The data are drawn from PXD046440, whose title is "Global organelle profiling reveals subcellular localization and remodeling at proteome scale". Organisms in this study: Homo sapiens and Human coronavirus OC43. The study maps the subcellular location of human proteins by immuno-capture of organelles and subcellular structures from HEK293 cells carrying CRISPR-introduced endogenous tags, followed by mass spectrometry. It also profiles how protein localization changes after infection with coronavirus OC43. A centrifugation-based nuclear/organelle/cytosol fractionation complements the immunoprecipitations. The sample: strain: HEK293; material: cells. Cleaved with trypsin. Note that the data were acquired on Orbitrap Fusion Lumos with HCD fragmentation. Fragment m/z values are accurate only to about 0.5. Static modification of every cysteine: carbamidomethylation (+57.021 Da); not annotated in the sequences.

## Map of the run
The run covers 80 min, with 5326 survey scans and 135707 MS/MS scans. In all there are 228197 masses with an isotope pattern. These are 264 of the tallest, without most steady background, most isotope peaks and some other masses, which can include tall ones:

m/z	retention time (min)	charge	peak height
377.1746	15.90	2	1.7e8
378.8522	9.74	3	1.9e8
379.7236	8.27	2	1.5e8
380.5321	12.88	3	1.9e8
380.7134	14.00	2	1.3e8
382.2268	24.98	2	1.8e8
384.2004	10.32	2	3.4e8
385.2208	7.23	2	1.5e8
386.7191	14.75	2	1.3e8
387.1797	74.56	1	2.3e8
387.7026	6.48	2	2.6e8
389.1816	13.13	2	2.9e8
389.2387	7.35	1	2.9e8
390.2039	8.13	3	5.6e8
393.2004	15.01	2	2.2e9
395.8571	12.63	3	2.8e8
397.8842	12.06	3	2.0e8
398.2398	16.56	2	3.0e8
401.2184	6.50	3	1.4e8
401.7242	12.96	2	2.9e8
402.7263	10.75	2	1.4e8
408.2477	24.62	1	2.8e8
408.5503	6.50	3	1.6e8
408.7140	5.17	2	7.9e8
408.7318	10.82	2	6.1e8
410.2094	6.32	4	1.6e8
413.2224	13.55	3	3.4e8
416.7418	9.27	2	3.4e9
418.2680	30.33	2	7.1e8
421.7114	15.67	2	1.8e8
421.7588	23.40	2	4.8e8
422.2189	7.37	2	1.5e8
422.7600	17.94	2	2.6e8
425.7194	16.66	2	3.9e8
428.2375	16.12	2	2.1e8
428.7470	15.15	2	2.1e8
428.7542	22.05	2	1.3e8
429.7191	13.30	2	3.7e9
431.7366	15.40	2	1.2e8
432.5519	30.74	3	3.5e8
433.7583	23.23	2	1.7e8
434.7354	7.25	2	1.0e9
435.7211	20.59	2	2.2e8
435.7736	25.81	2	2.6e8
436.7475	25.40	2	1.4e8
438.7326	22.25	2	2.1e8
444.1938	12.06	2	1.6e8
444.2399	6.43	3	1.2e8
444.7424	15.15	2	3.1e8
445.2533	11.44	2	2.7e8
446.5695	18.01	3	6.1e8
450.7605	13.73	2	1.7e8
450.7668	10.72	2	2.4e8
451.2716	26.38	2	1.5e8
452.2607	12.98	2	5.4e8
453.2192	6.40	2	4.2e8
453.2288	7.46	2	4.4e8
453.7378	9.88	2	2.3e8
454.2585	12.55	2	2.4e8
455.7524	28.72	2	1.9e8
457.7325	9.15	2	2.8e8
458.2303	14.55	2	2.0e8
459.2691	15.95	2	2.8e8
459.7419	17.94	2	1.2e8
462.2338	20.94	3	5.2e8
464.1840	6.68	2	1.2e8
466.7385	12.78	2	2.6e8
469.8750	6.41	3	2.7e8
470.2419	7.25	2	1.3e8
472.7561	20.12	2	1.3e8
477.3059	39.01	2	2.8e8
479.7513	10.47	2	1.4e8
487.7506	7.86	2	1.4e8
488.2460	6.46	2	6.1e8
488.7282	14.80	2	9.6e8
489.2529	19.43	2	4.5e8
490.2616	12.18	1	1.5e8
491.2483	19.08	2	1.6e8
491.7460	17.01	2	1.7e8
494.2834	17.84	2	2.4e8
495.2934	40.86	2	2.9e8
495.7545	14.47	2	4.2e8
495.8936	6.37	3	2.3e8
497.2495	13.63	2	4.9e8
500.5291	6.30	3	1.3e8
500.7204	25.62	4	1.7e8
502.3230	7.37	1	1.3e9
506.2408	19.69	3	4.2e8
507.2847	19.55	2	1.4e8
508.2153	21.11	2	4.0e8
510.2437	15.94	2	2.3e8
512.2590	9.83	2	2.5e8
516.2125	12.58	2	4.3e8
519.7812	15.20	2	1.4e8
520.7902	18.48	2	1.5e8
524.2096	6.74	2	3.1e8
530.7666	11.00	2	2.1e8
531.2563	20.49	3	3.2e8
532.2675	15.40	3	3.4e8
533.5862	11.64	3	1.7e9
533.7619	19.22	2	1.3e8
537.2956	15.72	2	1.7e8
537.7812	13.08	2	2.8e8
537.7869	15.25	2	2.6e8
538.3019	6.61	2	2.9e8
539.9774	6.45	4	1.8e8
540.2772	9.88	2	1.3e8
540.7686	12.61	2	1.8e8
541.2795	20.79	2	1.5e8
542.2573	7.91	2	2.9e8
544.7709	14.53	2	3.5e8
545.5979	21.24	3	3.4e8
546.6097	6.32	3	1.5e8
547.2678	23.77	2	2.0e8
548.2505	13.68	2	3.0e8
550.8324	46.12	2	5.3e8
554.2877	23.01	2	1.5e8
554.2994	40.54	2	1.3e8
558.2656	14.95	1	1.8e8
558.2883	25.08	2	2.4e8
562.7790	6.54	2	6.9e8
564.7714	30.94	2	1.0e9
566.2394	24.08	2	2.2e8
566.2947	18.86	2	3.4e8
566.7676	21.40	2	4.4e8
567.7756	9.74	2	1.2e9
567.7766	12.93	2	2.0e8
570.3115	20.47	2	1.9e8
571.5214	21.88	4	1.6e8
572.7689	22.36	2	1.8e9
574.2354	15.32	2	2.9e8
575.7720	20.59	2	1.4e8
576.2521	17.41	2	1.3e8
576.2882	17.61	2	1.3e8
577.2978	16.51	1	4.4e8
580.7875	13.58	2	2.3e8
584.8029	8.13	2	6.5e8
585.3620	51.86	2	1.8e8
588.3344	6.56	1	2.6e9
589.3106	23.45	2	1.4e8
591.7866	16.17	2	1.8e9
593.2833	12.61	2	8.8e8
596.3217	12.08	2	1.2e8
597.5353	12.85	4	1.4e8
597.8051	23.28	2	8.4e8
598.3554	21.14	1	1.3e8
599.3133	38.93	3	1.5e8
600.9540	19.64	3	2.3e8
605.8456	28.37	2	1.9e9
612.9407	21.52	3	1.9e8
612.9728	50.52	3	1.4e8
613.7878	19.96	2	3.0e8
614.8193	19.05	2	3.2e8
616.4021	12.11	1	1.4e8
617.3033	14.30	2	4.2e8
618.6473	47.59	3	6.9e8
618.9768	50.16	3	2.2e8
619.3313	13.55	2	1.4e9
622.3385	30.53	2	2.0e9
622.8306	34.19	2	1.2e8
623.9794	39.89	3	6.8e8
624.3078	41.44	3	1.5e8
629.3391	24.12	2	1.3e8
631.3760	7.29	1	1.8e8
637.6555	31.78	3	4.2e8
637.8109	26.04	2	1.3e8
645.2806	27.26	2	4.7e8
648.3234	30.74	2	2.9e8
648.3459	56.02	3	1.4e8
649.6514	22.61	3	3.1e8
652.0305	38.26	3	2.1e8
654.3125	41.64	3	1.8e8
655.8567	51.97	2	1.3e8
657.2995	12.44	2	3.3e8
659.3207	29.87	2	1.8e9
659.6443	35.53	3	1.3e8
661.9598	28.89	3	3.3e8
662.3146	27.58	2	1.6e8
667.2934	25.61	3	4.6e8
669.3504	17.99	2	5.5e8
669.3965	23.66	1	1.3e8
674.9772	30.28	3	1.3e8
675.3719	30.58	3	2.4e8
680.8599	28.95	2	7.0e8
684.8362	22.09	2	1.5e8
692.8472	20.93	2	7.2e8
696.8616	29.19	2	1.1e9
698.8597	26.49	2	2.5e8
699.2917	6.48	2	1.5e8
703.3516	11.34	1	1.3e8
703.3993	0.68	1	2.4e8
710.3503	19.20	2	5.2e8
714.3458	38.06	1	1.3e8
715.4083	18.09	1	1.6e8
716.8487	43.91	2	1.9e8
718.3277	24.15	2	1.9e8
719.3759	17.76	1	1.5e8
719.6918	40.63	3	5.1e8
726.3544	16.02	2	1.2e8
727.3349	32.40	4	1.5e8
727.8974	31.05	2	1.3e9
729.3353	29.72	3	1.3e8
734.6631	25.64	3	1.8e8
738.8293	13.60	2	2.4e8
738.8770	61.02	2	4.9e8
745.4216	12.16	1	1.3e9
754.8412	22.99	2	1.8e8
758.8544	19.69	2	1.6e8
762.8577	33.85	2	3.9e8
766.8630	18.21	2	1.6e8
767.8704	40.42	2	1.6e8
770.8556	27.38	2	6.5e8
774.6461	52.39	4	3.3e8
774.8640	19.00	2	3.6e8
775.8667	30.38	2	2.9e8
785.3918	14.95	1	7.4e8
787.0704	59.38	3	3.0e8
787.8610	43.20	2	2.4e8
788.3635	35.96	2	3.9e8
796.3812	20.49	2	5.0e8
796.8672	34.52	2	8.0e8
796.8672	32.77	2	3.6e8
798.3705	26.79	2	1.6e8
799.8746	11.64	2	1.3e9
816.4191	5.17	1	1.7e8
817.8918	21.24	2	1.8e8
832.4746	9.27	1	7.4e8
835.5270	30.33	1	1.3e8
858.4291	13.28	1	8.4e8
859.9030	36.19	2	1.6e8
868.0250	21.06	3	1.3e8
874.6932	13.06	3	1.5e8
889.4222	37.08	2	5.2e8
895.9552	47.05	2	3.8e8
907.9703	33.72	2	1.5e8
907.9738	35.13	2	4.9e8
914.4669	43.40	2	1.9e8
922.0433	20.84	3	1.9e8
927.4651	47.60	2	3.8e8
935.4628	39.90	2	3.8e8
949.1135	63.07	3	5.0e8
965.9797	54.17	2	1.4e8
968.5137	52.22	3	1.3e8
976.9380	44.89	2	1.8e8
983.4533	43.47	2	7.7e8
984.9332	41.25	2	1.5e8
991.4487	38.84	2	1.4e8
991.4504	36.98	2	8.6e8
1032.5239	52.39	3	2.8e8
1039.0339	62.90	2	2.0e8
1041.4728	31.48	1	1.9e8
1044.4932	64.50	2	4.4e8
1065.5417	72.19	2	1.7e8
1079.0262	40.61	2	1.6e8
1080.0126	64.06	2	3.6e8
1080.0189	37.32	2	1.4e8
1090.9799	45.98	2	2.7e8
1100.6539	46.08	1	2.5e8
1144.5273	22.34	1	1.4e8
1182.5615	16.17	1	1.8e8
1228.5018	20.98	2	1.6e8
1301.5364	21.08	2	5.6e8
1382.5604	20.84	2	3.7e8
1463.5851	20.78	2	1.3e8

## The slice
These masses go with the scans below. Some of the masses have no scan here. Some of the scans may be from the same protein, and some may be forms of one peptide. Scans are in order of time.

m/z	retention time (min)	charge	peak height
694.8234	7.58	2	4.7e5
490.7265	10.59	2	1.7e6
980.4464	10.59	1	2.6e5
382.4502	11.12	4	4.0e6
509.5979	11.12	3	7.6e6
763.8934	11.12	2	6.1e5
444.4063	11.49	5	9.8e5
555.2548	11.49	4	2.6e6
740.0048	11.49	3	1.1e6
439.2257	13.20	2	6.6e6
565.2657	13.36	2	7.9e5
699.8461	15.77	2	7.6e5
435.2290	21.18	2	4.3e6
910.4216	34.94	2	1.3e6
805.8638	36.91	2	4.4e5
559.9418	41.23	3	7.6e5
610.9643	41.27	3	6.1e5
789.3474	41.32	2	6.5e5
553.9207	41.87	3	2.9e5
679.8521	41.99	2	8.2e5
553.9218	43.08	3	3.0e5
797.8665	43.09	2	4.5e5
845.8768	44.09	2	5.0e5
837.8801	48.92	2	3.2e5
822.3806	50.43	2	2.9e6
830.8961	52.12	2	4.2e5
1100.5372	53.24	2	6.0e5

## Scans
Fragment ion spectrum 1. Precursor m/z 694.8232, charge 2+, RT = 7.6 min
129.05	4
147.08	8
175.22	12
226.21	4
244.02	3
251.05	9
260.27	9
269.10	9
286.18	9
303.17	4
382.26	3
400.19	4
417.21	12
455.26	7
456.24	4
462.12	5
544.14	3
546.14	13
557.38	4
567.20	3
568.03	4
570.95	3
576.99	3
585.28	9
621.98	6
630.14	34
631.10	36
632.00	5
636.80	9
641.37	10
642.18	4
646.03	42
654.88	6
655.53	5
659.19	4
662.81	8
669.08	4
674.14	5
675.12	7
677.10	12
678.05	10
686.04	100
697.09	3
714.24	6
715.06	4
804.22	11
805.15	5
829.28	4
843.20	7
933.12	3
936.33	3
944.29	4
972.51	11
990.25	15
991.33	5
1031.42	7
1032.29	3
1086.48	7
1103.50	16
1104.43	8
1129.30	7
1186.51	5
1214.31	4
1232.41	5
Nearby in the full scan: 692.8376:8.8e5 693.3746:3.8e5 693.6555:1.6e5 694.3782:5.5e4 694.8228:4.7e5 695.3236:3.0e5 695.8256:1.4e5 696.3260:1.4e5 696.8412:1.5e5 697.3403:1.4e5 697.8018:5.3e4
Peaks accounted for: 175.22 [y(1) +R] | 303.17 [y(2) +Q] | 417.21 [y(3) +N] | 546.14 [y(4) +E] | 804.22 [y(6) +EE] | 990.25 [y(8) +GE] | 1103.50 [y(9) +L] | 630.14 [y(10)++ +R] | 286.18 [b(2) +ER] | 585.28 [b(5) +LGE] | 714.24 [b(6) +E] | 843.20 [b(7) +E] | 972.51 [b(8) +E] | 400.19 [y(3)-NH3] | 269.10 [b(2)-NH3] | 382.26 [b(3)-NH3] | 567.20 [b(5)-H2O] | 557.38 [a(5)] | 1186.51 [a(10)] | 686.04 [prec-H2O++] | 805.15 [y(6) iso1] | 991.33 [y(8) iso1] | 1104.43 [y(9) iso1]
Leading candidate: ERLGEEEENQR (confident, 99%)
Source protein: CWF19-like protein 2 (CWF19L2, Q2TBE0)

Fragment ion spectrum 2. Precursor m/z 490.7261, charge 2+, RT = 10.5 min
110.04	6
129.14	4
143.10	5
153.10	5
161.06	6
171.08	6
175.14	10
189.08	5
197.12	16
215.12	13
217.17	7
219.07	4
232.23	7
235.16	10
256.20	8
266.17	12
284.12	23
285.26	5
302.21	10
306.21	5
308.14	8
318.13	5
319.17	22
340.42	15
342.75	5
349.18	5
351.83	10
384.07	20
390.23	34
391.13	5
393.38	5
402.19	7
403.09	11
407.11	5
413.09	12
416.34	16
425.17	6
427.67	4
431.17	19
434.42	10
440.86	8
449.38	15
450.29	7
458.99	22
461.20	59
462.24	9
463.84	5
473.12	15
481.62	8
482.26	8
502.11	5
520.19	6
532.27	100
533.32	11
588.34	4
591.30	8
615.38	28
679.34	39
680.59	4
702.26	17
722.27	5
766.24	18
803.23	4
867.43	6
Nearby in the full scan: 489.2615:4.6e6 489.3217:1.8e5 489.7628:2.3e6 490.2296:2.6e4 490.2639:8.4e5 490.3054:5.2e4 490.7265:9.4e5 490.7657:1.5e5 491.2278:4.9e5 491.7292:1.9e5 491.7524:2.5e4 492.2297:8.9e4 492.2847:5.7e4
Peaks accounted for: 175.14 [y(1) +R] | 232.23 [y(2) +G] | 319.17 [y(3) +S] | 390.23 [y(4) +A] | 461.20 [y(5) +A] | 532.27 [y(6) +A] | 679.34 [y(7) +M(ox)] | 340.42 [y(7)++] | 766.24 [y(8) +S] | 867.43 [y(9) +T] | 434.42 [y(9)++] | 215.12 [b(2) +(ac)-AT] | 302.21 [b(3) +S] | 520.19 [b(5) +M(ox)A] | 591.30 [b(6) +A] | 197.12 [b(2)-H2O] | 284.12 [b(3)-H2O] | 431.17 [b(4)-H2O] | 391.13 [y(4) iso1] | 462.24 [y(5) iso1] | 533.32 [y(6) iso1]
Leading candidate: (ac)-ATSM(ox)AAASGR (confident, 99%)
Source protein: CWF19-like protein 2 (CWF19L2, Q2TBE0)

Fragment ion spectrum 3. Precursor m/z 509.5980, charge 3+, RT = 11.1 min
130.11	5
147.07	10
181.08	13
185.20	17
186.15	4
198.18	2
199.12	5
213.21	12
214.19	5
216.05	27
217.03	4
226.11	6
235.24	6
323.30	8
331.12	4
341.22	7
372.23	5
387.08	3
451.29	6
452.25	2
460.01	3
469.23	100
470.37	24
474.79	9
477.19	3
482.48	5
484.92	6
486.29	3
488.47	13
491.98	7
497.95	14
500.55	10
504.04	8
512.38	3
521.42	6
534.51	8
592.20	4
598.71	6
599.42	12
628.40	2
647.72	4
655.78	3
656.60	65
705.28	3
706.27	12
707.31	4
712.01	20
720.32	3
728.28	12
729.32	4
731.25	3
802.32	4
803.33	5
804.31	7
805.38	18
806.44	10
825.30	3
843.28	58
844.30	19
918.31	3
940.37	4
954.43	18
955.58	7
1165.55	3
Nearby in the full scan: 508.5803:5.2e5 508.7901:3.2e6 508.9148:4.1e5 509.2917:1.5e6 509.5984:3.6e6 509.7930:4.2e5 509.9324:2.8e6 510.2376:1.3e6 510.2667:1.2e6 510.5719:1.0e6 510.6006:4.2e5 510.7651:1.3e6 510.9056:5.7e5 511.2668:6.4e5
Peaks accounted for: 147.07 [y(1) +K] | 372.23 [y(3) +PK] | 469.23 [y(4) +P] | 235.24 [y(4)++] | 484.92 [y(8)++] | 534.51 [y(9)++ +V] | 598.71 [y(10)++ +E] | 656.60 [y(11)++ +D] | 720.32 [y(12)++ +Q] | 216.05 [b(2) +SQ] | 331.12 [b(3) +D] | 460.01 [b(4) +E] | 130.11 [y(1)-NH3] | 451.29 [y(4)-H2O] | 199.12 [b(2)-NH3] | 470.37 [y(4) iso1]
Leading candidate: SQDEVLRDDPPKK (confident, 99%)
Source protein: CWF19-like protein 2 (CWF19L2, Q2TBE0)

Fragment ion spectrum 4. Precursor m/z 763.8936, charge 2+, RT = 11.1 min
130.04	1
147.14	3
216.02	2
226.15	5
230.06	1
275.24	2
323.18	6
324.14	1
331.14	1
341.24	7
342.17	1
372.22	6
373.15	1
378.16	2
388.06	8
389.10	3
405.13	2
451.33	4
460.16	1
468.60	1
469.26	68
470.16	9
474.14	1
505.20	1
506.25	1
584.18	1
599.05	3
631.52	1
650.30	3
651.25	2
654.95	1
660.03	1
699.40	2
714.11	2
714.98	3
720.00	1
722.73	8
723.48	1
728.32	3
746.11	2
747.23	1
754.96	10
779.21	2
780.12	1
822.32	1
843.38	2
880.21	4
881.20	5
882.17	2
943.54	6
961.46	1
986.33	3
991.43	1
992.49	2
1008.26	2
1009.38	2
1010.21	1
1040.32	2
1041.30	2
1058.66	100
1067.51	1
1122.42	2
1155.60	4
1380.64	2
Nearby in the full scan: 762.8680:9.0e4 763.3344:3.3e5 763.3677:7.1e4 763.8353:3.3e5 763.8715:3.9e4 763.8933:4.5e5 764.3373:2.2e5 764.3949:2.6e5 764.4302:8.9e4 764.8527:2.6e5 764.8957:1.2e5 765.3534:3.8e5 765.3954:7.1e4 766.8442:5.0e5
The same neutral mass as scan 3, in a different charge state and at about the same time. Recurring here: scan 3's y(1), y(3), y(4) and y(10)++.
Peaks accounted for: 147.14 [y(1) +K] | 372.22 [y(3) +PK] | 469.26 [y(4) +P] | 599.05 [y(10)++] | 943.54 [b(8)] | 1058.66 [b(9) +D] | 1155.60 [b(10) +P] | 451.33 [y(4)-H2O] | 341.24 [y(6)-H2O++] | 1041.30 [b(9)-NH3] | 754.96 [prec-H2O++] | 373.15 [y(3) iso1] | 470.16 [y(4) iso1]
Leading candidate: SQDEVLRDDPPKK (confident, 99%)
Source protein: CWF19-like protein 2 (CWF19L2, Q2TBE0)

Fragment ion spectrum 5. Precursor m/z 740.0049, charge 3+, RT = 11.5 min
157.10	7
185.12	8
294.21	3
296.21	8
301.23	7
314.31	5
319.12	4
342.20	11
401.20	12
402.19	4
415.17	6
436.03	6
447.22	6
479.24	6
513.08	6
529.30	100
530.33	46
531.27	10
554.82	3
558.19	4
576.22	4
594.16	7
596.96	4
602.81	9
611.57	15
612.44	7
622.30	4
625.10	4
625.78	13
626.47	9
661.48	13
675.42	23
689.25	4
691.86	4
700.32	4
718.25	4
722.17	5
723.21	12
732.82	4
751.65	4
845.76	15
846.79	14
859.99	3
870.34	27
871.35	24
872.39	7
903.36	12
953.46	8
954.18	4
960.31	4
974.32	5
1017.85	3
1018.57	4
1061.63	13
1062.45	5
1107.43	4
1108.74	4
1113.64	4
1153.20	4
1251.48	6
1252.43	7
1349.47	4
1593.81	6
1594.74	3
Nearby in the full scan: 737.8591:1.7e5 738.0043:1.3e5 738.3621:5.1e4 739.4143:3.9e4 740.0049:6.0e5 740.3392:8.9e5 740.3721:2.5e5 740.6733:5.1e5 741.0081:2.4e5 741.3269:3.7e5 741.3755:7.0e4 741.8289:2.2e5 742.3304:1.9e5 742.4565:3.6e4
Peaks accounted for: 529.30 [y(4)] | 870.34 [y(7) +PED] | 185.12 [b(2) +PS] | 718.25 [b(7)] | 723.21 [b(13)++] | 845.76 [b(15)++ +ED] | 626.47 [y(5)-H2O] | 296.21 [b(3)-H2O] | 700.32 [b(7)-H2O] | 157.10 [a(2)] | 530.33 [y(4) iso1]
Leading candidate: PSETSTDEHQHVPEDPREK (confident, 99%)
Source protein: CWF19-like protein 2 (CWF19L2, Q2TBE0)

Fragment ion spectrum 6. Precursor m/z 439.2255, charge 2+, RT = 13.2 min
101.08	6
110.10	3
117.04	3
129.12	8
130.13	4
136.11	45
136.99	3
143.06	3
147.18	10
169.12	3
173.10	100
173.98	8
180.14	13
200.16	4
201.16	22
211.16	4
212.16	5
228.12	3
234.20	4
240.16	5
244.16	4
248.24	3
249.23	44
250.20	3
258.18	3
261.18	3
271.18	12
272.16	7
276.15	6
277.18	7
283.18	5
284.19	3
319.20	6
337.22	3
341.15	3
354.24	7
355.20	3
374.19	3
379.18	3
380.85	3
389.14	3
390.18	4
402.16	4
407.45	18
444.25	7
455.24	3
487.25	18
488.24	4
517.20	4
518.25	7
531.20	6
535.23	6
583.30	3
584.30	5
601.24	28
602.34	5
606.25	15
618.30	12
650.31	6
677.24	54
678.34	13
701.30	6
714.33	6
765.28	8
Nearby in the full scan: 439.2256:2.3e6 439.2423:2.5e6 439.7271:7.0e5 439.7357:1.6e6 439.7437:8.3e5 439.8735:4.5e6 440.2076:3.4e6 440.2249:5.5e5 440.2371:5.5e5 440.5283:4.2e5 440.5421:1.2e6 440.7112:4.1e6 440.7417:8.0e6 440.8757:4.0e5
Peaks accounted for: 147.18 [y(1) +K] | 276.15 [y(2) +E] | 535.23 [y(4) +QM] | 606.25 [y(5) +A] | 677.24 [y(6) +A] | 201.16 [b(2) +SL] | 272.16 [b(3) +A] | 602.34 [b(6) +AQM] | 129.12 [y(1)-H2O] | 258.18 [y(2)-H2O] | 389.14 [y(3)-H2O] | 390.18 [y(3)-NH3] | 517.20 [y(4)-H2O] | 518.25 [y(4)-NH3] | 584.30 [b(6)-H2O] | 714.33 [b(7)-NH3] | 173.10 [a(2)] | 244.16 [a(3)] | 678.34 [y(6) iso1]
Leading candidate: SLAAQMEK (confident, 99%)
Source protein: CWF19-like protein 2 (CWF19L2, Q2TBE0)

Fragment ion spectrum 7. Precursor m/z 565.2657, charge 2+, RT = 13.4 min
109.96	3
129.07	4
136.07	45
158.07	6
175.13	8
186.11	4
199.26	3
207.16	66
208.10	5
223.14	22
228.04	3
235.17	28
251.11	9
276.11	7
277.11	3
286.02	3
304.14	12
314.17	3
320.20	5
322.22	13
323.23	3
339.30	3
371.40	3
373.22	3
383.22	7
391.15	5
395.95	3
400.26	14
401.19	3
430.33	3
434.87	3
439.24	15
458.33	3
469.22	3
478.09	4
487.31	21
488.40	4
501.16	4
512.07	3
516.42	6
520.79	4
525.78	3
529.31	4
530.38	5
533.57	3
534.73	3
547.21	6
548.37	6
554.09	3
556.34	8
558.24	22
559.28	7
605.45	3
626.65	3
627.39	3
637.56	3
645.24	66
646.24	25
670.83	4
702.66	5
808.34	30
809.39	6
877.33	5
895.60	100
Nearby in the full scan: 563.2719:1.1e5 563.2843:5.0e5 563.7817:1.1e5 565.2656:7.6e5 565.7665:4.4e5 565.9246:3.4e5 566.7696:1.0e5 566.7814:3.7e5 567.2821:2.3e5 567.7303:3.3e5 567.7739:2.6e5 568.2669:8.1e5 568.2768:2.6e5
Peaks accounted for: 175.13 [y(1) +R] | 400.26 [y(3) +PQ] | 487.31 [y(4) +S] | 558.24 [y(5) +A] | 645.24 [y(6) +S] | 808.34 [y(7) +Y] | 895.60 [y(8) +S] | 235.17 [b(2) +AY] | 322.22 [b(3) +S] | 383.22 [y(3)-NH3] | 627.39 [y(6)-H2O] | 439.24 [y(8)-H2O++] | 304.14 [b(3)-H2O] | 207.16 [a(2)] | 556.34 [prec-H2O++] | 136.07 [imm(Y)] | 401.19 [y(3) iso1] | 488.40 [y(4) iso1] | 559.28 [y(5) iso1] | 646.24 [y(6) iso1]
Leading candidate: AYSYSASPQR (confident, 99%)
Source protein: Transmembrane protein 39B (TMEM39B, Q9GZU3)

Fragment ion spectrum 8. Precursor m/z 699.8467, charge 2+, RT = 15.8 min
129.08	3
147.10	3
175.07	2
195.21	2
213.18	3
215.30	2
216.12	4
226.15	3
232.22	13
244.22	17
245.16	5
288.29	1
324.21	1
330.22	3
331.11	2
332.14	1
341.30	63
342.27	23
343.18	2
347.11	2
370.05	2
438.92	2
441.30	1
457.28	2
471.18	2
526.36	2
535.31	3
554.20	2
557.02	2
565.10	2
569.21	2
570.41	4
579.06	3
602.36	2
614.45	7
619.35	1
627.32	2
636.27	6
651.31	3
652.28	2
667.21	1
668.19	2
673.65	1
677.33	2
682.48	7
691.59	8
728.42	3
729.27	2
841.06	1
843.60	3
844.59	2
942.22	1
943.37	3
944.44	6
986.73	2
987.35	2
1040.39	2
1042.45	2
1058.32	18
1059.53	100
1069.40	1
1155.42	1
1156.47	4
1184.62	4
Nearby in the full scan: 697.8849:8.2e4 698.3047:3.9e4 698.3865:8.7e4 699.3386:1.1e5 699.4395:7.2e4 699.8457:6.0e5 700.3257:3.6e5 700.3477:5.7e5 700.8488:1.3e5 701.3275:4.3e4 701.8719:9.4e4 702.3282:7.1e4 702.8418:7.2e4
Relative to scan 3, the neutral mass is about 128.09 Da lighter. Shared peaks include scan 3's b(2) and y(1). Moved by the same mass: scan 3's y(3) to 244.22 (y(2) here), y(4) to 341.30 (y(3) here).
Peaks accounted for: 147.10 [y(1) +K] | 244.22 [y(2) +P] | 341.30 [y(3) +P] | 216.12 [b(2) +SQ] | 943.37 [b(8)] | 1058.32 [b(9) +D] | 129.08 [y(1)-H2O] | 226.15 [y(2)-H2O]
Leading candidate: SQDEVLRDDPPK (probable, 95%)
Source protein: CWF19-like protein 2 (CWF19L2, Q2TBE0)

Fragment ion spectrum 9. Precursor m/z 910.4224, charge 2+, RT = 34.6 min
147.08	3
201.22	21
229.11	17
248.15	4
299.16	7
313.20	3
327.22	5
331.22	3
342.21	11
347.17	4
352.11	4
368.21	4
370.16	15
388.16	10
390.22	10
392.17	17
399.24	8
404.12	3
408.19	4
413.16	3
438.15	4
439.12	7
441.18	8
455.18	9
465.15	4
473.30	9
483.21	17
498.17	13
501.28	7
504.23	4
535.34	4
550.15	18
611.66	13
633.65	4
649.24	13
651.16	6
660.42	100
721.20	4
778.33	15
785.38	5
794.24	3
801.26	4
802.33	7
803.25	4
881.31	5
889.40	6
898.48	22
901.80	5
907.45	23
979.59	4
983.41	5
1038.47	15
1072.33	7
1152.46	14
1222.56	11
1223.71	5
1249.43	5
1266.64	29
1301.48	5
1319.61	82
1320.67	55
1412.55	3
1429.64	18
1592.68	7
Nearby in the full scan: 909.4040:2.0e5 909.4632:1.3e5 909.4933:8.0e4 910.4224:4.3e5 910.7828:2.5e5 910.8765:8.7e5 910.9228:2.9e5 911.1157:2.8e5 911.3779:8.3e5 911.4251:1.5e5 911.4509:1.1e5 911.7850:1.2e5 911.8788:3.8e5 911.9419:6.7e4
Peaks accounted for: 147.08 [y(1) +K] | 248.15 [y(2) +T] | 535.34 [y(5) +SSI] | 881.31 [y(8) +CSV] | 1222.56 [y(11) +PED] | 611.66 [y(11)++] | 1319.61 [y(12) +P] | 660.42 [y(12)++] | 331.22 [b(4)] | 388.16 [b(5) +G] | 501.28 [b(6) +L] | 979.59 [y(9)-NH3] | 1301.48 [y(12)-H2O] | 313.20 [b(4)-H2O] | 370.16 [b(5)-H2O] | 483.21 [b(6)-H2O] | 473.30 [a(6)] | 1223.71 [y(11) iso1] | 1320.67 [y(12) iso1]
Leading candidate: DGGTGLPPEDCSVSSITK (confident, 99%)
Source protein: CWF19-like protein 2 (CWF19L2, Q2TBE0)

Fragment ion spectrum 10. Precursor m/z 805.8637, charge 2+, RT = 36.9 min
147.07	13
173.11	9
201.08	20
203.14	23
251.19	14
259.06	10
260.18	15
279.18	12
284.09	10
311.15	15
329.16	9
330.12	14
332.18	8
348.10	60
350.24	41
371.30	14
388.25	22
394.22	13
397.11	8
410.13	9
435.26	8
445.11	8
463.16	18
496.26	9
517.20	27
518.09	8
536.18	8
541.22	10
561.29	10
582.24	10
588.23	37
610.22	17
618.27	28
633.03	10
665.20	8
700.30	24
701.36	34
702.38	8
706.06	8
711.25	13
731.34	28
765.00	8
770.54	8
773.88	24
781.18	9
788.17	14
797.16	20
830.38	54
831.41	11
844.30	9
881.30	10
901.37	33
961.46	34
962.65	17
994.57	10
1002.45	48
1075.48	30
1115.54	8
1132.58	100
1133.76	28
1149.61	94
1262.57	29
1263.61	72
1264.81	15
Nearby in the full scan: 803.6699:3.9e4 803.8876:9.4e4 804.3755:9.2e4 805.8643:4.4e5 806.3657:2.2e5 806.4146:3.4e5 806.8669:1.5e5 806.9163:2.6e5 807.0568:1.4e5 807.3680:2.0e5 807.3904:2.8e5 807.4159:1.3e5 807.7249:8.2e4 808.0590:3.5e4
Peaks accounted for: 147.07 [y(1) +K] | 260.18 [y(2) +L] | 388.25 [y(3) +Q] | 517.20 [y(4) +E] | 588.23 [y(5) +A] | 701.36 [y(6) +L] | 830.38 [y(7) +E] | 961.46 [y(8) +M] | 1075.48 [y(9) +N] | 1132.58 [y(10) +G] | 1263.61 [y(11) +M] | 706.06 [y(12)++ +M(ox)] | 770.54 [y(13)++ +E] | 201.08 [b(2) +AE] | 348.10 [b(3) +M(ox)] | 536.18 [b(5) +MG] | 781.18 [b(7) +NM] | 1115.54 [y(10)-NH3] | 330.12 [b(3)-H2O] | 173.11 [a(2)] | 702.38 [y(6) iso1] | 831.41 [y(7) iso1] | 962.65 [y(8) iso1] | 1133.76 [y(10) iso1] | 1264.81 [y(11) iso1]
Leading candidate: AEM(ox)MGNMELAEQLK (confident, 99%)
Source protein: CWF19-like protein 2 (CWF19L2, Q2TBE0)

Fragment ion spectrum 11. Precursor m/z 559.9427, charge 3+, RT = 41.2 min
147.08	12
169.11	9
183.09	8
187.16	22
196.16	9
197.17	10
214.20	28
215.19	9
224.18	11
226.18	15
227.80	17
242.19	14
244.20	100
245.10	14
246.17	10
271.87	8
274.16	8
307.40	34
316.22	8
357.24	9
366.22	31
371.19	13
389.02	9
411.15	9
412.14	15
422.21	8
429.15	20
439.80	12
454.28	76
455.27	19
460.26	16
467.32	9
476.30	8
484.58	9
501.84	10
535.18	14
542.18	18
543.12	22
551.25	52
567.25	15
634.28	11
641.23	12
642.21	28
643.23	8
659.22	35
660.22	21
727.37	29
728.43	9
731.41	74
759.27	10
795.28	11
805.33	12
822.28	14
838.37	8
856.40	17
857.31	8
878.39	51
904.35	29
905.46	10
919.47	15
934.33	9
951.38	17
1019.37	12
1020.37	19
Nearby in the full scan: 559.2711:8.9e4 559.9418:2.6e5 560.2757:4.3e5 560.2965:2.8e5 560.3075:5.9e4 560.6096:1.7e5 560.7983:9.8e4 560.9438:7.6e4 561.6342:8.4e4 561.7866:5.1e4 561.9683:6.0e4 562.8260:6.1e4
Peaks accounted for: 147.08 [y(1) +K] | 244.20 [y(2) +P] | 357.24 [y(3) +L] | 454.28 [y(4) +P] | 227.80 [y(4)++] | 567.25 [y(5) +I] | 727.37 [y(6) +C] | 856.40 [y(7) +E] | 429.15 [b(3) +QYH] | 659.22 [b(5) +MV] | 822.28 [b(6) +Y] | 951.38 [b(7) +E] | 476.30 [b(7)++] | 838.37 [y(7)-H2O] | 274.16 [b(2)-H2O] | 411.15 [b(3)-H2O] | 542.18 [b(4)-H2O] | 543.12 [b(4)-NH3] | 641.23 [b(5)-H2O] | 642.21 [b(5)-NH3] | 467.32 [b(7)-H2O++] | 412.14 [b(3)-NH3 or b(6)++] | 455.27 [y(4) iso1] | 643.23 [b(5)-NH3 iso1] | 728.43 [y(6) iso1] | 857.31 [y(7) iso1]
Leading candidate: QYHMVYECIPLPK (confident, 99%)
Source protein: CWF19-like protein 2 (CWF19L2, Q2TBE0)

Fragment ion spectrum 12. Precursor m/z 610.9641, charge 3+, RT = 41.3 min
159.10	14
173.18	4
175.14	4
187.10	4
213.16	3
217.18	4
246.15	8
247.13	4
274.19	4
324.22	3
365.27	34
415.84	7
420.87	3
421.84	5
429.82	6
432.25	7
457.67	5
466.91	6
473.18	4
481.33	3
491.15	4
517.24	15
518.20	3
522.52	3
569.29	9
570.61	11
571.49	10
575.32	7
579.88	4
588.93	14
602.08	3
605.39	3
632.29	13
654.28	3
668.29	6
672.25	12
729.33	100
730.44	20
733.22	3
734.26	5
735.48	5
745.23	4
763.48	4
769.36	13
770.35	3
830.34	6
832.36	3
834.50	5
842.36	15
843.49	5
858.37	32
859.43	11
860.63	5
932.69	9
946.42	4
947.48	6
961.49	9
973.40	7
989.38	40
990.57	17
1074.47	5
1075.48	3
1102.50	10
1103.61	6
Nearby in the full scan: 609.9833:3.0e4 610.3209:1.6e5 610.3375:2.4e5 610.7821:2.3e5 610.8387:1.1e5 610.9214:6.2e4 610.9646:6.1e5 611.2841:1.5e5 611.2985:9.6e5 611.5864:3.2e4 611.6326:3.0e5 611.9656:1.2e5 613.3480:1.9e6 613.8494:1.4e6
Peaks accounted for: 175.14 [y(1) +R] | 517.24 [y(4) +VNE] | 632.29 [y(5) +D] | 729.33 [y(6) +P] | 365.27 [y(6)++] | 842.36 [y(7) +L] | 421.84 [y(7)++] | 973.40 [y(8) +M] | 672.25 [b(6)] | 858.37 [b(7) +W] | 429.82 [b(7)++] | 989.38 [b(8) +M] | 1102.50 [b(9) +L] | 654.28 [b(6)-H2O] | 159.10 [imm(W)] | 518.20 [y(4) iso1] | 730.44 [y(6) iso1] | 843.49 [y(7) iso1] | 990.57 [b(8) iso1] | 1103.61 [b(9) iso1]
Leading candidate: LRGEDTWMLPDVNER (confident, 99%)
Source protein: CWF19-like protein 2 (CWF19L2, Q2TBE0)

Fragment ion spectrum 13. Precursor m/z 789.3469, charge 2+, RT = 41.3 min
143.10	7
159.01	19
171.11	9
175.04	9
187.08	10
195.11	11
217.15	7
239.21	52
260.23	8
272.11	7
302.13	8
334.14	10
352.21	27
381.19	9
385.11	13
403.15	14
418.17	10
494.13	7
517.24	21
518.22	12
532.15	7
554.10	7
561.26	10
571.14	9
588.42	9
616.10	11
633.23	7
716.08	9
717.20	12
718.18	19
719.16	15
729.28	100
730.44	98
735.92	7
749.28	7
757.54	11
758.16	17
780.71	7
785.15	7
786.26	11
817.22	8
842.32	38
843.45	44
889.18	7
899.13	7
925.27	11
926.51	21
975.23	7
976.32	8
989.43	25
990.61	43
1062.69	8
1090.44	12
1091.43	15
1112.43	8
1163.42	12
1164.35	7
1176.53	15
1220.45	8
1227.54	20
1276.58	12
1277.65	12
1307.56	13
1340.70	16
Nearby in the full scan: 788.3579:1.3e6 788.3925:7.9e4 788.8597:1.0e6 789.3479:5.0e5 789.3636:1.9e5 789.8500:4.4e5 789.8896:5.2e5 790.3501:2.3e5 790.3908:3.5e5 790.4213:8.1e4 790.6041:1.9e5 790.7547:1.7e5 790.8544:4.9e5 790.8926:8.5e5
Compared with scan 12, the neutral mass is about 253.19 Da lighter. The peaks in common include that scan's y(1), y(4), y(6) and y(7).
Peaks accounted for: 175.04 [y(1) +R] | 418.17 [y(3) +NE] | 517.24 [y(4) +V] | 729.28 [y(6) +PD] | 842.32 [y(7) +L] | 989.43 [y(8) +M(ox)] | 588.42 [y(9)++ +W] | 1276.58 [y(10) +T] | 187.08 [b(2) +GE] | 302.13 [b(3) +D] | 403.15 [b(4) +T] | 385.11 [b(4)-H2O] | 571.14 [b(5)-H2O] | 718.18 [b(6)-H2O] | 561.26 [a(5)] | 1277.65 [y(10) iso1]
Leading candidate: GEDTWM(ox)LPDVNER (confident, 99%)
Source protein: CWF19-like protein 2 (CWF19L2, Q2TBE0)

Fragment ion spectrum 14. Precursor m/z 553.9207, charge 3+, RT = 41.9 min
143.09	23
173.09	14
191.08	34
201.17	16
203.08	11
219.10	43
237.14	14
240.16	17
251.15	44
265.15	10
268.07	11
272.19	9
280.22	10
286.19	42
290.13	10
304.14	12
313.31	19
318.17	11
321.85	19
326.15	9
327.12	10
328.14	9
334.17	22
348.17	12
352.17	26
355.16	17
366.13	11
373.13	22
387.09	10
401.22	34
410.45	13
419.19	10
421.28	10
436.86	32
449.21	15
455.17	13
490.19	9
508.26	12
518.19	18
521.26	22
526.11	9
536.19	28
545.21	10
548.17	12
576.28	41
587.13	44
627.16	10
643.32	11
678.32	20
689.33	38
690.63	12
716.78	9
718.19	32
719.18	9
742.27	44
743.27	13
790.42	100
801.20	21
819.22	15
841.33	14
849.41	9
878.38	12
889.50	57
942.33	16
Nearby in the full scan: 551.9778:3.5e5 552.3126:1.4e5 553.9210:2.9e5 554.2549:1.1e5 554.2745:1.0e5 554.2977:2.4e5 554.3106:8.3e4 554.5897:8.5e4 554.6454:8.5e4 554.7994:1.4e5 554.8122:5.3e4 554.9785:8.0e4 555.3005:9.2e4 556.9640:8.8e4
Peaks accounted for: 627.16 [y(5)] | 742.27 [y(6) +D] | 841.33 [y(7) +V] | 421.28 [y(7)++] | 942.33 [y(8) +T] | 272.19 [b(2) +RD] | 201.17 [b(3)++ +E] | 587.13 [b(4) +W] | 718.19 [b(5) +M] | 819.22 [b(6) +T] | 410.45 [b(6)++] | 373.13 [a(3)] | 401.22 [b(3) or b(6)-H2O++] | 548.17 [prec-H2O+++] | 719.18 [b(5) iso1] | 743.27 [y(6) iso1]
Leading candidate: RDEWMTVDFM(ox)SVK (confident, 99%)
Source protein: CWF19-like protein 2 (CWF19L2, Q2TBE0)

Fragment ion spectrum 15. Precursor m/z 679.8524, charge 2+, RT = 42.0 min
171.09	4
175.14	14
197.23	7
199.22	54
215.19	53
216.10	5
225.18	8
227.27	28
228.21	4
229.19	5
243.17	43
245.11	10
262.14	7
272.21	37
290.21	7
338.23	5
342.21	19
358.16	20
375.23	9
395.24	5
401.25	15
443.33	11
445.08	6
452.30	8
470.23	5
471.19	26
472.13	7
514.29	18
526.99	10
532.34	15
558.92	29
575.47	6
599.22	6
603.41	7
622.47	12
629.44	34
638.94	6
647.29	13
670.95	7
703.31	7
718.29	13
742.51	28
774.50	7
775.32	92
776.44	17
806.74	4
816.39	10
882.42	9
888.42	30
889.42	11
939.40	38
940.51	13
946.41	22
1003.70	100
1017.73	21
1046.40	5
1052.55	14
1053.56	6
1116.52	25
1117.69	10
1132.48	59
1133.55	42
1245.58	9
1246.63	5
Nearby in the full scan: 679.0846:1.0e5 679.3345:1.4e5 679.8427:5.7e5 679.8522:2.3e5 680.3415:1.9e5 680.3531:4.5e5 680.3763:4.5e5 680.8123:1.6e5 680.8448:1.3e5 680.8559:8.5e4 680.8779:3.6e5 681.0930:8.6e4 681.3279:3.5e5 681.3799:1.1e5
Peaks accounted for: 175.14 [y(1) +R] | 272.21 [y(2) +P] | 401.25 [y(3) +E] | 514.29 [y(4) +I] | 629.44 [y(5) +D] | 742.51 [y(6) +L] | 946.41 [y(8) +GM(ox)] | 1003.70 [y(9) +G] | 1116.52 [y(10) +I] | 558.92 [y(10)++] | 243.17 [b(2) +EI] | 470.23 [b(5) +IGG] | 225.18 [b(2)-H2O] | 338.23 [b(3)-H2O] | 395.24 [b(4)-H2O] | 452.30 [b(5)-H2O] | 599.22 [b(6)-H2O] | 215.19 [a(2)] | 670.95 [prec-H2O++] | 1117.69 [y(10) iso1]
Leading candidate: EIIGGM(ox)LDIEPR (confident, 99%)
Source protein: CWF19-like protein 2 (CWF19L2, Q2TBE0)

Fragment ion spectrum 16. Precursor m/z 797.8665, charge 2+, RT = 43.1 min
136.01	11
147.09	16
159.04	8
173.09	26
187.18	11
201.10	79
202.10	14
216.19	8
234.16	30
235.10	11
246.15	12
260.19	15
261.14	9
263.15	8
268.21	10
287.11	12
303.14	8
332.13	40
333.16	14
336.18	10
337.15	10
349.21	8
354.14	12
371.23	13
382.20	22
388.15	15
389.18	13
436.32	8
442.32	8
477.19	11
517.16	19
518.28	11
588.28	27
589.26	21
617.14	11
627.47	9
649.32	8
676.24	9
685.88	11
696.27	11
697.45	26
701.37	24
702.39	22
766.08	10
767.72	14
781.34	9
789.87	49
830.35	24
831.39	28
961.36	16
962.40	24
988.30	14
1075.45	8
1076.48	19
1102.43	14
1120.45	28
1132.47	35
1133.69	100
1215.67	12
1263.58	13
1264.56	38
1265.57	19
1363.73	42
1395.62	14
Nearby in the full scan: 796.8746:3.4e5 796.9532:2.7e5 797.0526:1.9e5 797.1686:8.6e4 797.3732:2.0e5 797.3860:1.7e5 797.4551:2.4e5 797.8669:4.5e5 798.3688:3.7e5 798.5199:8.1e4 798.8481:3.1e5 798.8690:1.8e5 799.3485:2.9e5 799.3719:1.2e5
Against scan 10, this peptide measures about 15.99 Da lighter. Recurring here: that scan's y(4), y(5), y(6), y(7), y(8), y(9), y(10) and y(11). Shifted by that mass: scan 10's b(3) to 332.13.
Peaks accounted for: 147.09 [y(1) +K] | 260.19 [y(2) +L] | 388.15 [y(3) +Q] | 517.16 [y(4) +E] | 588.28 [y(5) +A] | 701.37 [y(6) +L] | 830.35 [y(7) +E] | 961.36 [y(8) +M] | 1075.45 [y(9) +N] | 1132.47 [y(10) +G] | 1263.58 [y(11) +M] | 201.10 [b(2) +AE] | 332.13 [b(3) +M] | 371.23 [y(3)-NH3] | 617.14 [b(6)-NH3] | 173.09 [a(2)]
Leading candidate: AEMMGNMELAEQLK (confident, 99%)
Source protein: CWF19-like protein 2 (CWF19L2, Q2TBE0)

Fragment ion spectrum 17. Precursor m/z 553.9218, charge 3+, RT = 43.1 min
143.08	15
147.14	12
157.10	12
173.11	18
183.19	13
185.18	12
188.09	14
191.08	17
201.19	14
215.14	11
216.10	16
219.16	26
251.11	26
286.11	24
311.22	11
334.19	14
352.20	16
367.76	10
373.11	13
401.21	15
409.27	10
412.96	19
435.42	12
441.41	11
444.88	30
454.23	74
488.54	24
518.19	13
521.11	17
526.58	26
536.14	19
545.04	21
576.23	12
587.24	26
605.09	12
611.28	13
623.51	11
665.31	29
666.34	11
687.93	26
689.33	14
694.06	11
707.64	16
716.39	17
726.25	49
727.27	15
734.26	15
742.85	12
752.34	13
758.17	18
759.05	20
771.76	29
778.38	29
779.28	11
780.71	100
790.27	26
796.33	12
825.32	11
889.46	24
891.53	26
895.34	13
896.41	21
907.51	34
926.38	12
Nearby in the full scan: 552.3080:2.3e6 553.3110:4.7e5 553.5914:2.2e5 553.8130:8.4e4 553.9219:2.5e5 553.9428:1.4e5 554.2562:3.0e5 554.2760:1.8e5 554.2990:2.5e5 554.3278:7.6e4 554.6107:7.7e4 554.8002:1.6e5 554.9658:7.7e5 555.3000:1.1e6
Peaks accounted for: 147.14 [y(1) +K] | 611.28 [y(5)] | 726.25 [y(6) +D] | 825.32 [y(7) +V] | 926.38 [y(8) +T] | 752.34 [y(12)++] | 401.21 [b(3) +RDE] | 201.19 [b(3)++] | 587.24 [b(4) +W] | 734.26 [b(5) +M(ox)] | 367.76 [b(5)++] | 373.11 [a(3)] | 727.27 [y(6) iso1]
Leading candidate: RDEWM(ox)TVDFMSVK (confident, 99%)
Source protein: CWF19-like protein 2 (CWF19L2, Q2TBE0)

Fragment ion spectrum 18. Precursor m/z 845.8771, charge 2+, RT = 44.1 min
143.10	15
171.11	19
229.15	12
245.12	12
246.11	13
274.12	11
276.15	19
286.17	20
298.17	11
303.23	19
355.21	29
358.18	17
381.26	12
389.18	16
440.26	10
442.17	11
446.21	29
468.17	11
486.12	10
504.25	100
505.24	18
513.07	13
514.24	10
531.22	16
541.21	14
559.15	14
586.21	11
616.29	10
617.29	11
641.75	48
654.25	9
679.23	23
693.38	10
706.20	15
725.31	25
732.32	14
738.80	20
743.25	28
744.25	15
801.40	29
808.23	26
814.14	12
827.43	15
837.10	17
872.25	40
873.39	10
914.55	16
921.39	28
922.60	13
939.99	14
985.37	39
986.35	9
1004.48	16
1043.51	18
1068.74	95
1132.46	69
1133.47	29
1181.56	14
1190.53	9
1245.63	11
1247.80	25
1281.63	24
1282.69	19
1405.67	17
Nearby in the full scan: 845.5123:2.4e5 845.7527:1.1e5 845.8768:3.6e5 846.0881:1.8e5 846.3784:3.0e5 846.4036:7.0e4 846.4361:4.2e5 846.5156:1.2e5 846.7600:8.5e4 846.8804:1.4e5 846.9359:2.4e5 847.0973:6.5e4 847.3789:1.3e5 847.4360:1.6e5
Peaks accounted for: 381.26 [y(3) +SM(ox)K] | 743.25 [y(6) +TNM(ox)] | 872.25 [y(7) +E] | 985.37 [y(8) +L] | 1132.46 [y(9) +F] | 1245.63 [y(10) +I] | 1405.67 [y(11) +C] | 171.11 [b(2) +GL] | 286.17 [b(3) +D] | 446.21 [b(4) +C] | 559.15 [b(5) +I] | 706.20 [b(6) +F] | 276.15 [y(2)-H2O] | 541.21 [b(5)-H2O] | 801.40 [b(7)-H2O] | 143.10 [a(2)] | 531.22 [a(5)] | 837.10 [prec-H2O++] | 744.25 [y(6) iso1] | 873.39 [y(7) iso1] | 986.35 [y(8) iso1] | 1133.47 [y(9) iso1]
Leading candidate: GLDCIFLETNM(ox)SM(ox)K (confident, 99%)
Source protein: CWF19-like protein 2 (CWF19L2, Q2TBE0)

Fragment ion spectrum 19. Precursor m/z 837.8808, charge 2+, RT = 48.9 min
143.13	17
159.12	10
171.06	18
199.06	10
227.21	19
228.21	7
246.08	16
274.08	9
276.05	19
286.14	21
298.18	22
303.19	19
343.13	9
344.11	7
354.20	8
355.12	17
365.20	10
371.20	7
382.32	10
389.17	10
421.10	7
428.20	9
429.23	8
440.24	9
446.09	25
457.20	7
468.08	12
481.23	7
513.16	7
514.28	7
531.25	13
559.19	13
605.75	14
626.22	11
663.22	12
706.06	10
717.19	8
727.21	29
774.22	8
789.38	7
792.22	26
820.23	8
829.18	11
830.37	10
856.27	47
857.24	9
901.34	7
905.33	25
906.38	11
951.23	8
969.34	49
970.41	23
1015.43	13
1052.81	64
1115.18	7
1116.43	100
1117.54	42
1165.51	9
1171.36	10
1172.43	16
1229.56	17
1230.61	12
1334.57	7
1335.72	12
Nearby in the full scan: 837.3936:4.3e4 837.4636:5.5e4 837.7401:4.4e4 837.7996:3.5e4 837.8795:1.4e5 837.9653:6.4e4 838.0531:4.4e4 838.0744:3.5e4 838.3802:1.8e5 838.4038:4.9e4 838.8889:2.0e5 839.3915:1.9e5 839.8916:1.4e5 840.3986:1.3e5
Relative to scan 18, the neutral mass is about 15.99 Da lighter. The peaks in common include that scan's b(2), b(3), b(4) and b(5). Shifted by that mass: scan 18's y(3) to 365.20, y(6) to 727.21, y(7) to 856.27, y(8) to 969.34, y(9) to 1116.43.
Peaks accounted for: 365.20 [y(3) +SMK] | 626.22 [y(5) +NM(ox)] | 727.21 [y(6) +T] | 856.27 [y(7) +E] | 969.34 [y(8) +L] | 1116.43 [y(9) +F] | 1229.56 [y(10) +I] | 171.06 [b(2) +GL] | 286.14 [b(3) +D] | 446.09 [b(4) +C] | 559.19 [b(5) +I] | 951.23 [y(8)-H2O] | 143.13 [a(2)] | 531.25 [a(5)] | 857.24 [y(7) iso1] | 970.41 [y(8) iso1] | 1117.54 [y(9) iso1] | 1230.61 [y(10) iso1]
Leading candidate: GLDCIFLETNM(ox)SMK (likely, 75%); or GLDCIFLETNMSM(ox)K (unlikely, 20%)
The fragments leave the site open.
Source protein: CWF19-like protein 2 (CWF19L2, Q2TBE0)

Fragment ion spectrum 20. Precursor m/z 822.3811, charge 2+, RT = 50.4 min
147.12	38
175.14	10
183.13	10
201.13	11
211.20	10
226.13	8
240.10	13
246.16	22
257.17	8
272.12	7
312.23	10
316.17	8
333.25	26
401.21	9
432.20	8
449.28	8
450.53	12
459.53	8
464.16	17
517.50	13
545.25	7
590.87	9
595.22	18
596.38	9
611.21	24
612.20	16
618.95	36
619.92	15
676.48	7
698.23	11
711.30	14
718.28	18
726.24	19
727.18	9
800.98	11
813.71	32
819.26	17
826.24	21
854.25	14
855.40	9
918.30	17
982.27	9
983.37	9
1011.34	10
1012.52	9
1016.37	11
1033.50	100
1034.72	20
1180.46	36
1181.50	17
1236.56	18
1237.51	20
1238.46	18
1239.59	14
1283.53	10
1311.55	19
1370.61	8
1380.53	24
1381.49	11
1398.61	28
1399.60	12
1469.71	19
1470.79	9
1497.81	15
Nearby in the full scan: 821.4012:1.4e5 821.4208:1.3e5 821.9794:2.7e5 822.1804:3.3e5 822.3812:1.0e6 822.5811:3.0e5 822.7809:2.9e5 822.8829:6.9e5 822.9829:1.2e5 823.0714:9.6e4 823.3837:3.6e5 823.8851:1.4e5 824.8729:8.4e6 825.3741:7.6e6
Relative to scan 14, the neutral mass is about 15.99 Da lighter. Recurring here: that scan's b(2), b(5) and b(6). Shifted by that mass: that scan's y(5) to 611.21, y(6) to 726.24.
Peaks accounted for: 147.12 [y(1) +K] | 246.16 [y(2) +V] | 333.25 [y(3) +S] | 464.16 [y(4) +M] | 611.21 [y(5) +F] | 726.24 [y(6) +D] | 272.12 [b(2) +RD] | 401.21 [b(3) +E] | 718.28 [b(5) +WM] | 819.26 [b(6) +T] | 918.30 [b(7) +V] | 1033.50 [b(8) +D] | 1180.46 [b(9) +F] | 590.87 [b(9)++] | 1311.55 [b(10) +M] | 1398.61 [b(11) +S] | 1497.81 [b(12) +V] | 316.17 [y(3)-NH3] | 1016.37 [b(8)-NH3] | 1380.53 [b(11)-H2O] | 1469.71 [y(12)-H2O or a(12)] | 813.71 [prec-H2O++] | 727.18 [y(6) iso1] | 1181.50 [b(9) iso1] | 1399.60 [b(11) iso1]
Leading candidate: RDEWMTVDFMSVK (confident, 99%)
Source protein: CWF19-like protein 2 (CWF19L2, Q2TBE0)

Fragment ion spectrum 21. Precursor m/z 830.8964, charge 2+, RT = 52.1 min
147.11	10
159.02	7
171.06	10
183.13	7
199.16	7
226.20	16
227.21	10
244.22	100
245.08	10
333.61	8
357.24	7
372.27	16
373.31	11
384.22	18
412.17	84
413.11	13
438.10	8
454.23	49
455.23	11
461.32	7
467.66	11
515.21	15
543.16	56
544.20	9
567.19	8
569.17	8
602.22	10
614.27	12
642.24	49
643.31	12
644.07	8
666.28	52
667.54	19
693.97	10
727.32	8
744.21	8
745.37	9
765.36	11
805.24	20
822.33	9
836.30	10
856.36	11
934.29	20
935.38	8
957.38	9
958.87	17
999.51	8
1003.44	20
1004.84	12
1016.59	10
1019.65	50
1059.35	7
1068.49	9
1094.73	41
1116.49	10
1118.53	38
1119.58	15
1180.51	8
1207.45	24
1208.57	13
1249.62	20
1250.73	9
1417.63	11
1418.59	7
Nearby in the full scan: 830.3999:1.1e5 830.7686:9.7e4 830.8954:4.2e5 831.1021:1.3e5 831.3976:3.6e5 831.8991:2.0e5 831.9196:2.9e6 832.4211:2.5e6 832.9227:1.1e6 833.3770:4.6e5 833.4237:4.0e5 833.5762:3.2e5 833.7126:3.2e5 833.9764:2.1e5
Relative to scan 11, the neutral mass is about 17.03 Da lighter. The peaks in common include that scan's y(1), y(2), y(3), y(4), y(5), y(6) and y(7). Moved by the same mass, divided by the ion's charge: that scan's b(3) to 412.17, b(5) to 642.24, b(6) to 805.24, b(7) to 934.29, b(7)++ to 467.66.
Peaks accounted for: 147.11 [y(1) +K] | 244.22 [y(2) +P] | 357.24 [y(3) +L] | 454.23 [y(4) +P] | 567.19 [y(5) +I] | 727.32 [y(6) +C] | 856.36 [y(7) +E] | 1019.65 [y(8) +Y] | 1118.53 [y(9) +V] | 1249.62 [y(10) +M] | 693.97 [y(11)++ +H] | 412.17 [b(3) +(pyro)-QYH] | 543.16 [b(4) +M] | 642.24 [b(5) +V] | 805.24 [b(6) +Y] | 934.29 [b(7) +E] | 467.66 [b(7)++] | 1207.45 [b(9) +CI] | 1417.63 [b(11) +PL] | 226.20 [y(2)-H2O] | 384.22 [a(3)] | 515.21 [a(4)] | 614.27 [a(5)] | 413.11 [b(3) iso1] | 455.23 [y(4) iso1] | 544.20 [b(4) iso1] | 643.31 [b(5) iso1] | 935.38 [b(7) iso1] | 1119.58 [y(9) iso1] | 1208.57 [b(9) iso1] | 1250.73 [y(10) iso1] | 1418.59 [b(11) iso1]
Leading candidate: (pyro)-QYHMVYECIPLPK (confident, 99%)
Source protein: CWF19-like protein 2 (CWF19L2, Q2TBE0)

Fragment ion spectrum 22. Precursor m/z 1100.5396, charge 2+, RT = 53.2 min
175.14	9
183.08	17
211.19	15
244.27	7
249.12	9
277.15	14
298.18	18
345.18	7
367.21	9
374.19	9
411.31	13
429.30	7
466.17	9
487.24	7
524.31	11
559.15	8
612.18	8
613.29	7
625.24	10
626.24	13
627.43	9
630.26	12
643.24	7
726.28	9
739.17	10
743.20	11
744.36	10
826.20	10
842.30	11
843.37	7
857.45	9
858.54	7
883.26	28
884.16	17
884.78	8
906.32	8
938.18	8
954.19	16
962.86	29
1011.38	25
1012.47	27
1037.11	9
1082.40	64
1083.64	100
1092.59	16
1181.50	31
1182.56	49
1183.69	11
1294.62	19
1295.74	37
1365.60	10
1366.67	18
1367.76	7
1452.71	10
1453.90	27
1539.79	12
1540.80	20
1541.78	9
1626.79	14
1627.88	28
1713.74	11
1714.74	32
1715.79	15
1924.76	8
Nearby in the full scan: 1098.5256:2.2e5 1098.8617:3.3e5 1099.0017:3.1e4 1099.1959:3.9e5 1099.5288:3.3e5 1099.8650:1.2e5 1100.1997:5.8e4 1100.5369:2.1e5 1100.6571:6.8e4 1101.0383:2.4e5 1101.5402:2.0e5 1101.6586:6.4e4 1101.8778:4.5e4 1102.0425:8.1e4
Peaks accounted for: 175.14 [y(1) +R] | 466.17 [y(4) +SGF] | 626.24 [y(5) +C] | 739.17 [y(6) +L] | 826.20 [y(7) +S] | 883.26 [y(8) +G] | 1011.38 [y(9) +Q] | 1082.40 [y(10) +A] | 1181.50 [y(11) +V] | 1294.62 [y(12) +L] | 1365.60 [y(13) +A] | 1452.71 [y(14) +S] | 1539.79 [y(15) +S] | 1626.79 [y(16) +S] | 1713.74 [y(17) +S] | 857.45 [y(17)++] | 277.15 [b(2) +FE] | 374.19 [b(3) +P] | 487.24 [b(4) +L] | 906.32 [b(9)] | 643.24 [b(6)-H2O] | 249.12 [a(2)] | 884.16 [y(8) iso1]
Leading candidate: FEPLSSSSALVAQGSLCSGFR (confident, 99%)
Source protein: CWF19-like protein 2 (CWF19L2, Q2TBE0)

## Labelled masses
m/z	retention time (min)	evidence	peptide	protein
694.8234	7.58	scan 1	ERLGEEEENQR	CWF19L2
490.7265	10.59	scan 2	(ac)-ATSM(ox)AAASGR	CWF19L2
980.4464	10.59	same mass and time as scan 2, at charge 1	(ac)-ATSM(ox)AAASGR	CWF19L2
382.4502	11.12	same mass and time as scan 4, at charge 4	SQDEVLRDDPPKK	CWF19L2
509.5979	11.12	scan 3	SQDEVLRDDPPKK	CWF19L2
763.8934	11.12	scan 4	SQDEVLRDDPPKK	CWF19L2
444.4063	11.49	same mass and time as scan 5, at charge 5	PSETSTDEHQHVPEDPREK	CWF19L2
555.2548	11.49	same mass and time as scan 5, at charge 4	PSETSTDEHQHVPEDPREK	CWF19L2
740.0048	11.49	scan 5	PSETSTDEHQHVPEDPREK	CWF19L2
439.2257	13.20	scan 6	SLAAQMEK	CWF19L2
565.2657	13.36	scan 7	AYSYSASPQR	TMEM39B
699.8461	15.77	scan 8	SQDEVLRDDPPK	CWF19L2
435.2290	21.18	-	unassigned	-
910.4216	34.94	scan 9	DGGTGLPPEDCSVSSITK	CWF19L2
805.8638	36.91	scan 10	AEM(ox)MGNMELAEQLK	CWF19L2
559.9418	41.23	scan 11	QYHMVYECIPLPK	CWF19L2
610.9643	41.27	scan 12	LRGEDTWMLPDVNER	CWF19L2
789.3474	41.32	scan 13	GEDTWM(ox)LPDVNER	CWF19L2
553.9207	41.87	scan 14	RDEWMTVDFM(ox)SVK	CWF19L2
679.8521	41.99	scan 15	EIIGGM(ox)LDIEPR	CWF19L2
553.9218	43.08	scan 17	RDEWM(ox)TVDFMSVK	CWF19L2
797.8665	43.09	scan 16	AEMMGNMELAEQLK	CWF19L2
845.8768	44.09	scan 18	GLDCIFLETNM(ox)SM(ox)K	CWF19L2
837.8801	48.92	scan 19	GLDCIFLETNM(ox)SMK (site uncertain)	CWF19L2
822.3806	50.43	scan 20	RDEWMTVDFMSVK	CWF19L2
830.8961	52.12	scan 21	(pyro)-QYHMVYECIPLPK	CWF19L2
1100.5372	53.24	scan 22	FEPLSSSSALVAQGSLCSGFR	CWF19L2

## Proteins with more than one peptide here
- Scans 1, 2, 3, 4, 5, 6, 8, 9, 10, 11, 12, 13, 14, 15, 16, 17, 18, 19, 20, 21 and 22: 15 peptides of CWF19-like protein 2 (CWF19L2, Q2TBE0). These scans cover residues 2-11, 52-66, 151-163, 204-221, 386-406, 435-466, 503-516, 648-658, 667-674, 748-761, 763-775 and 848-859 of its 894 residues.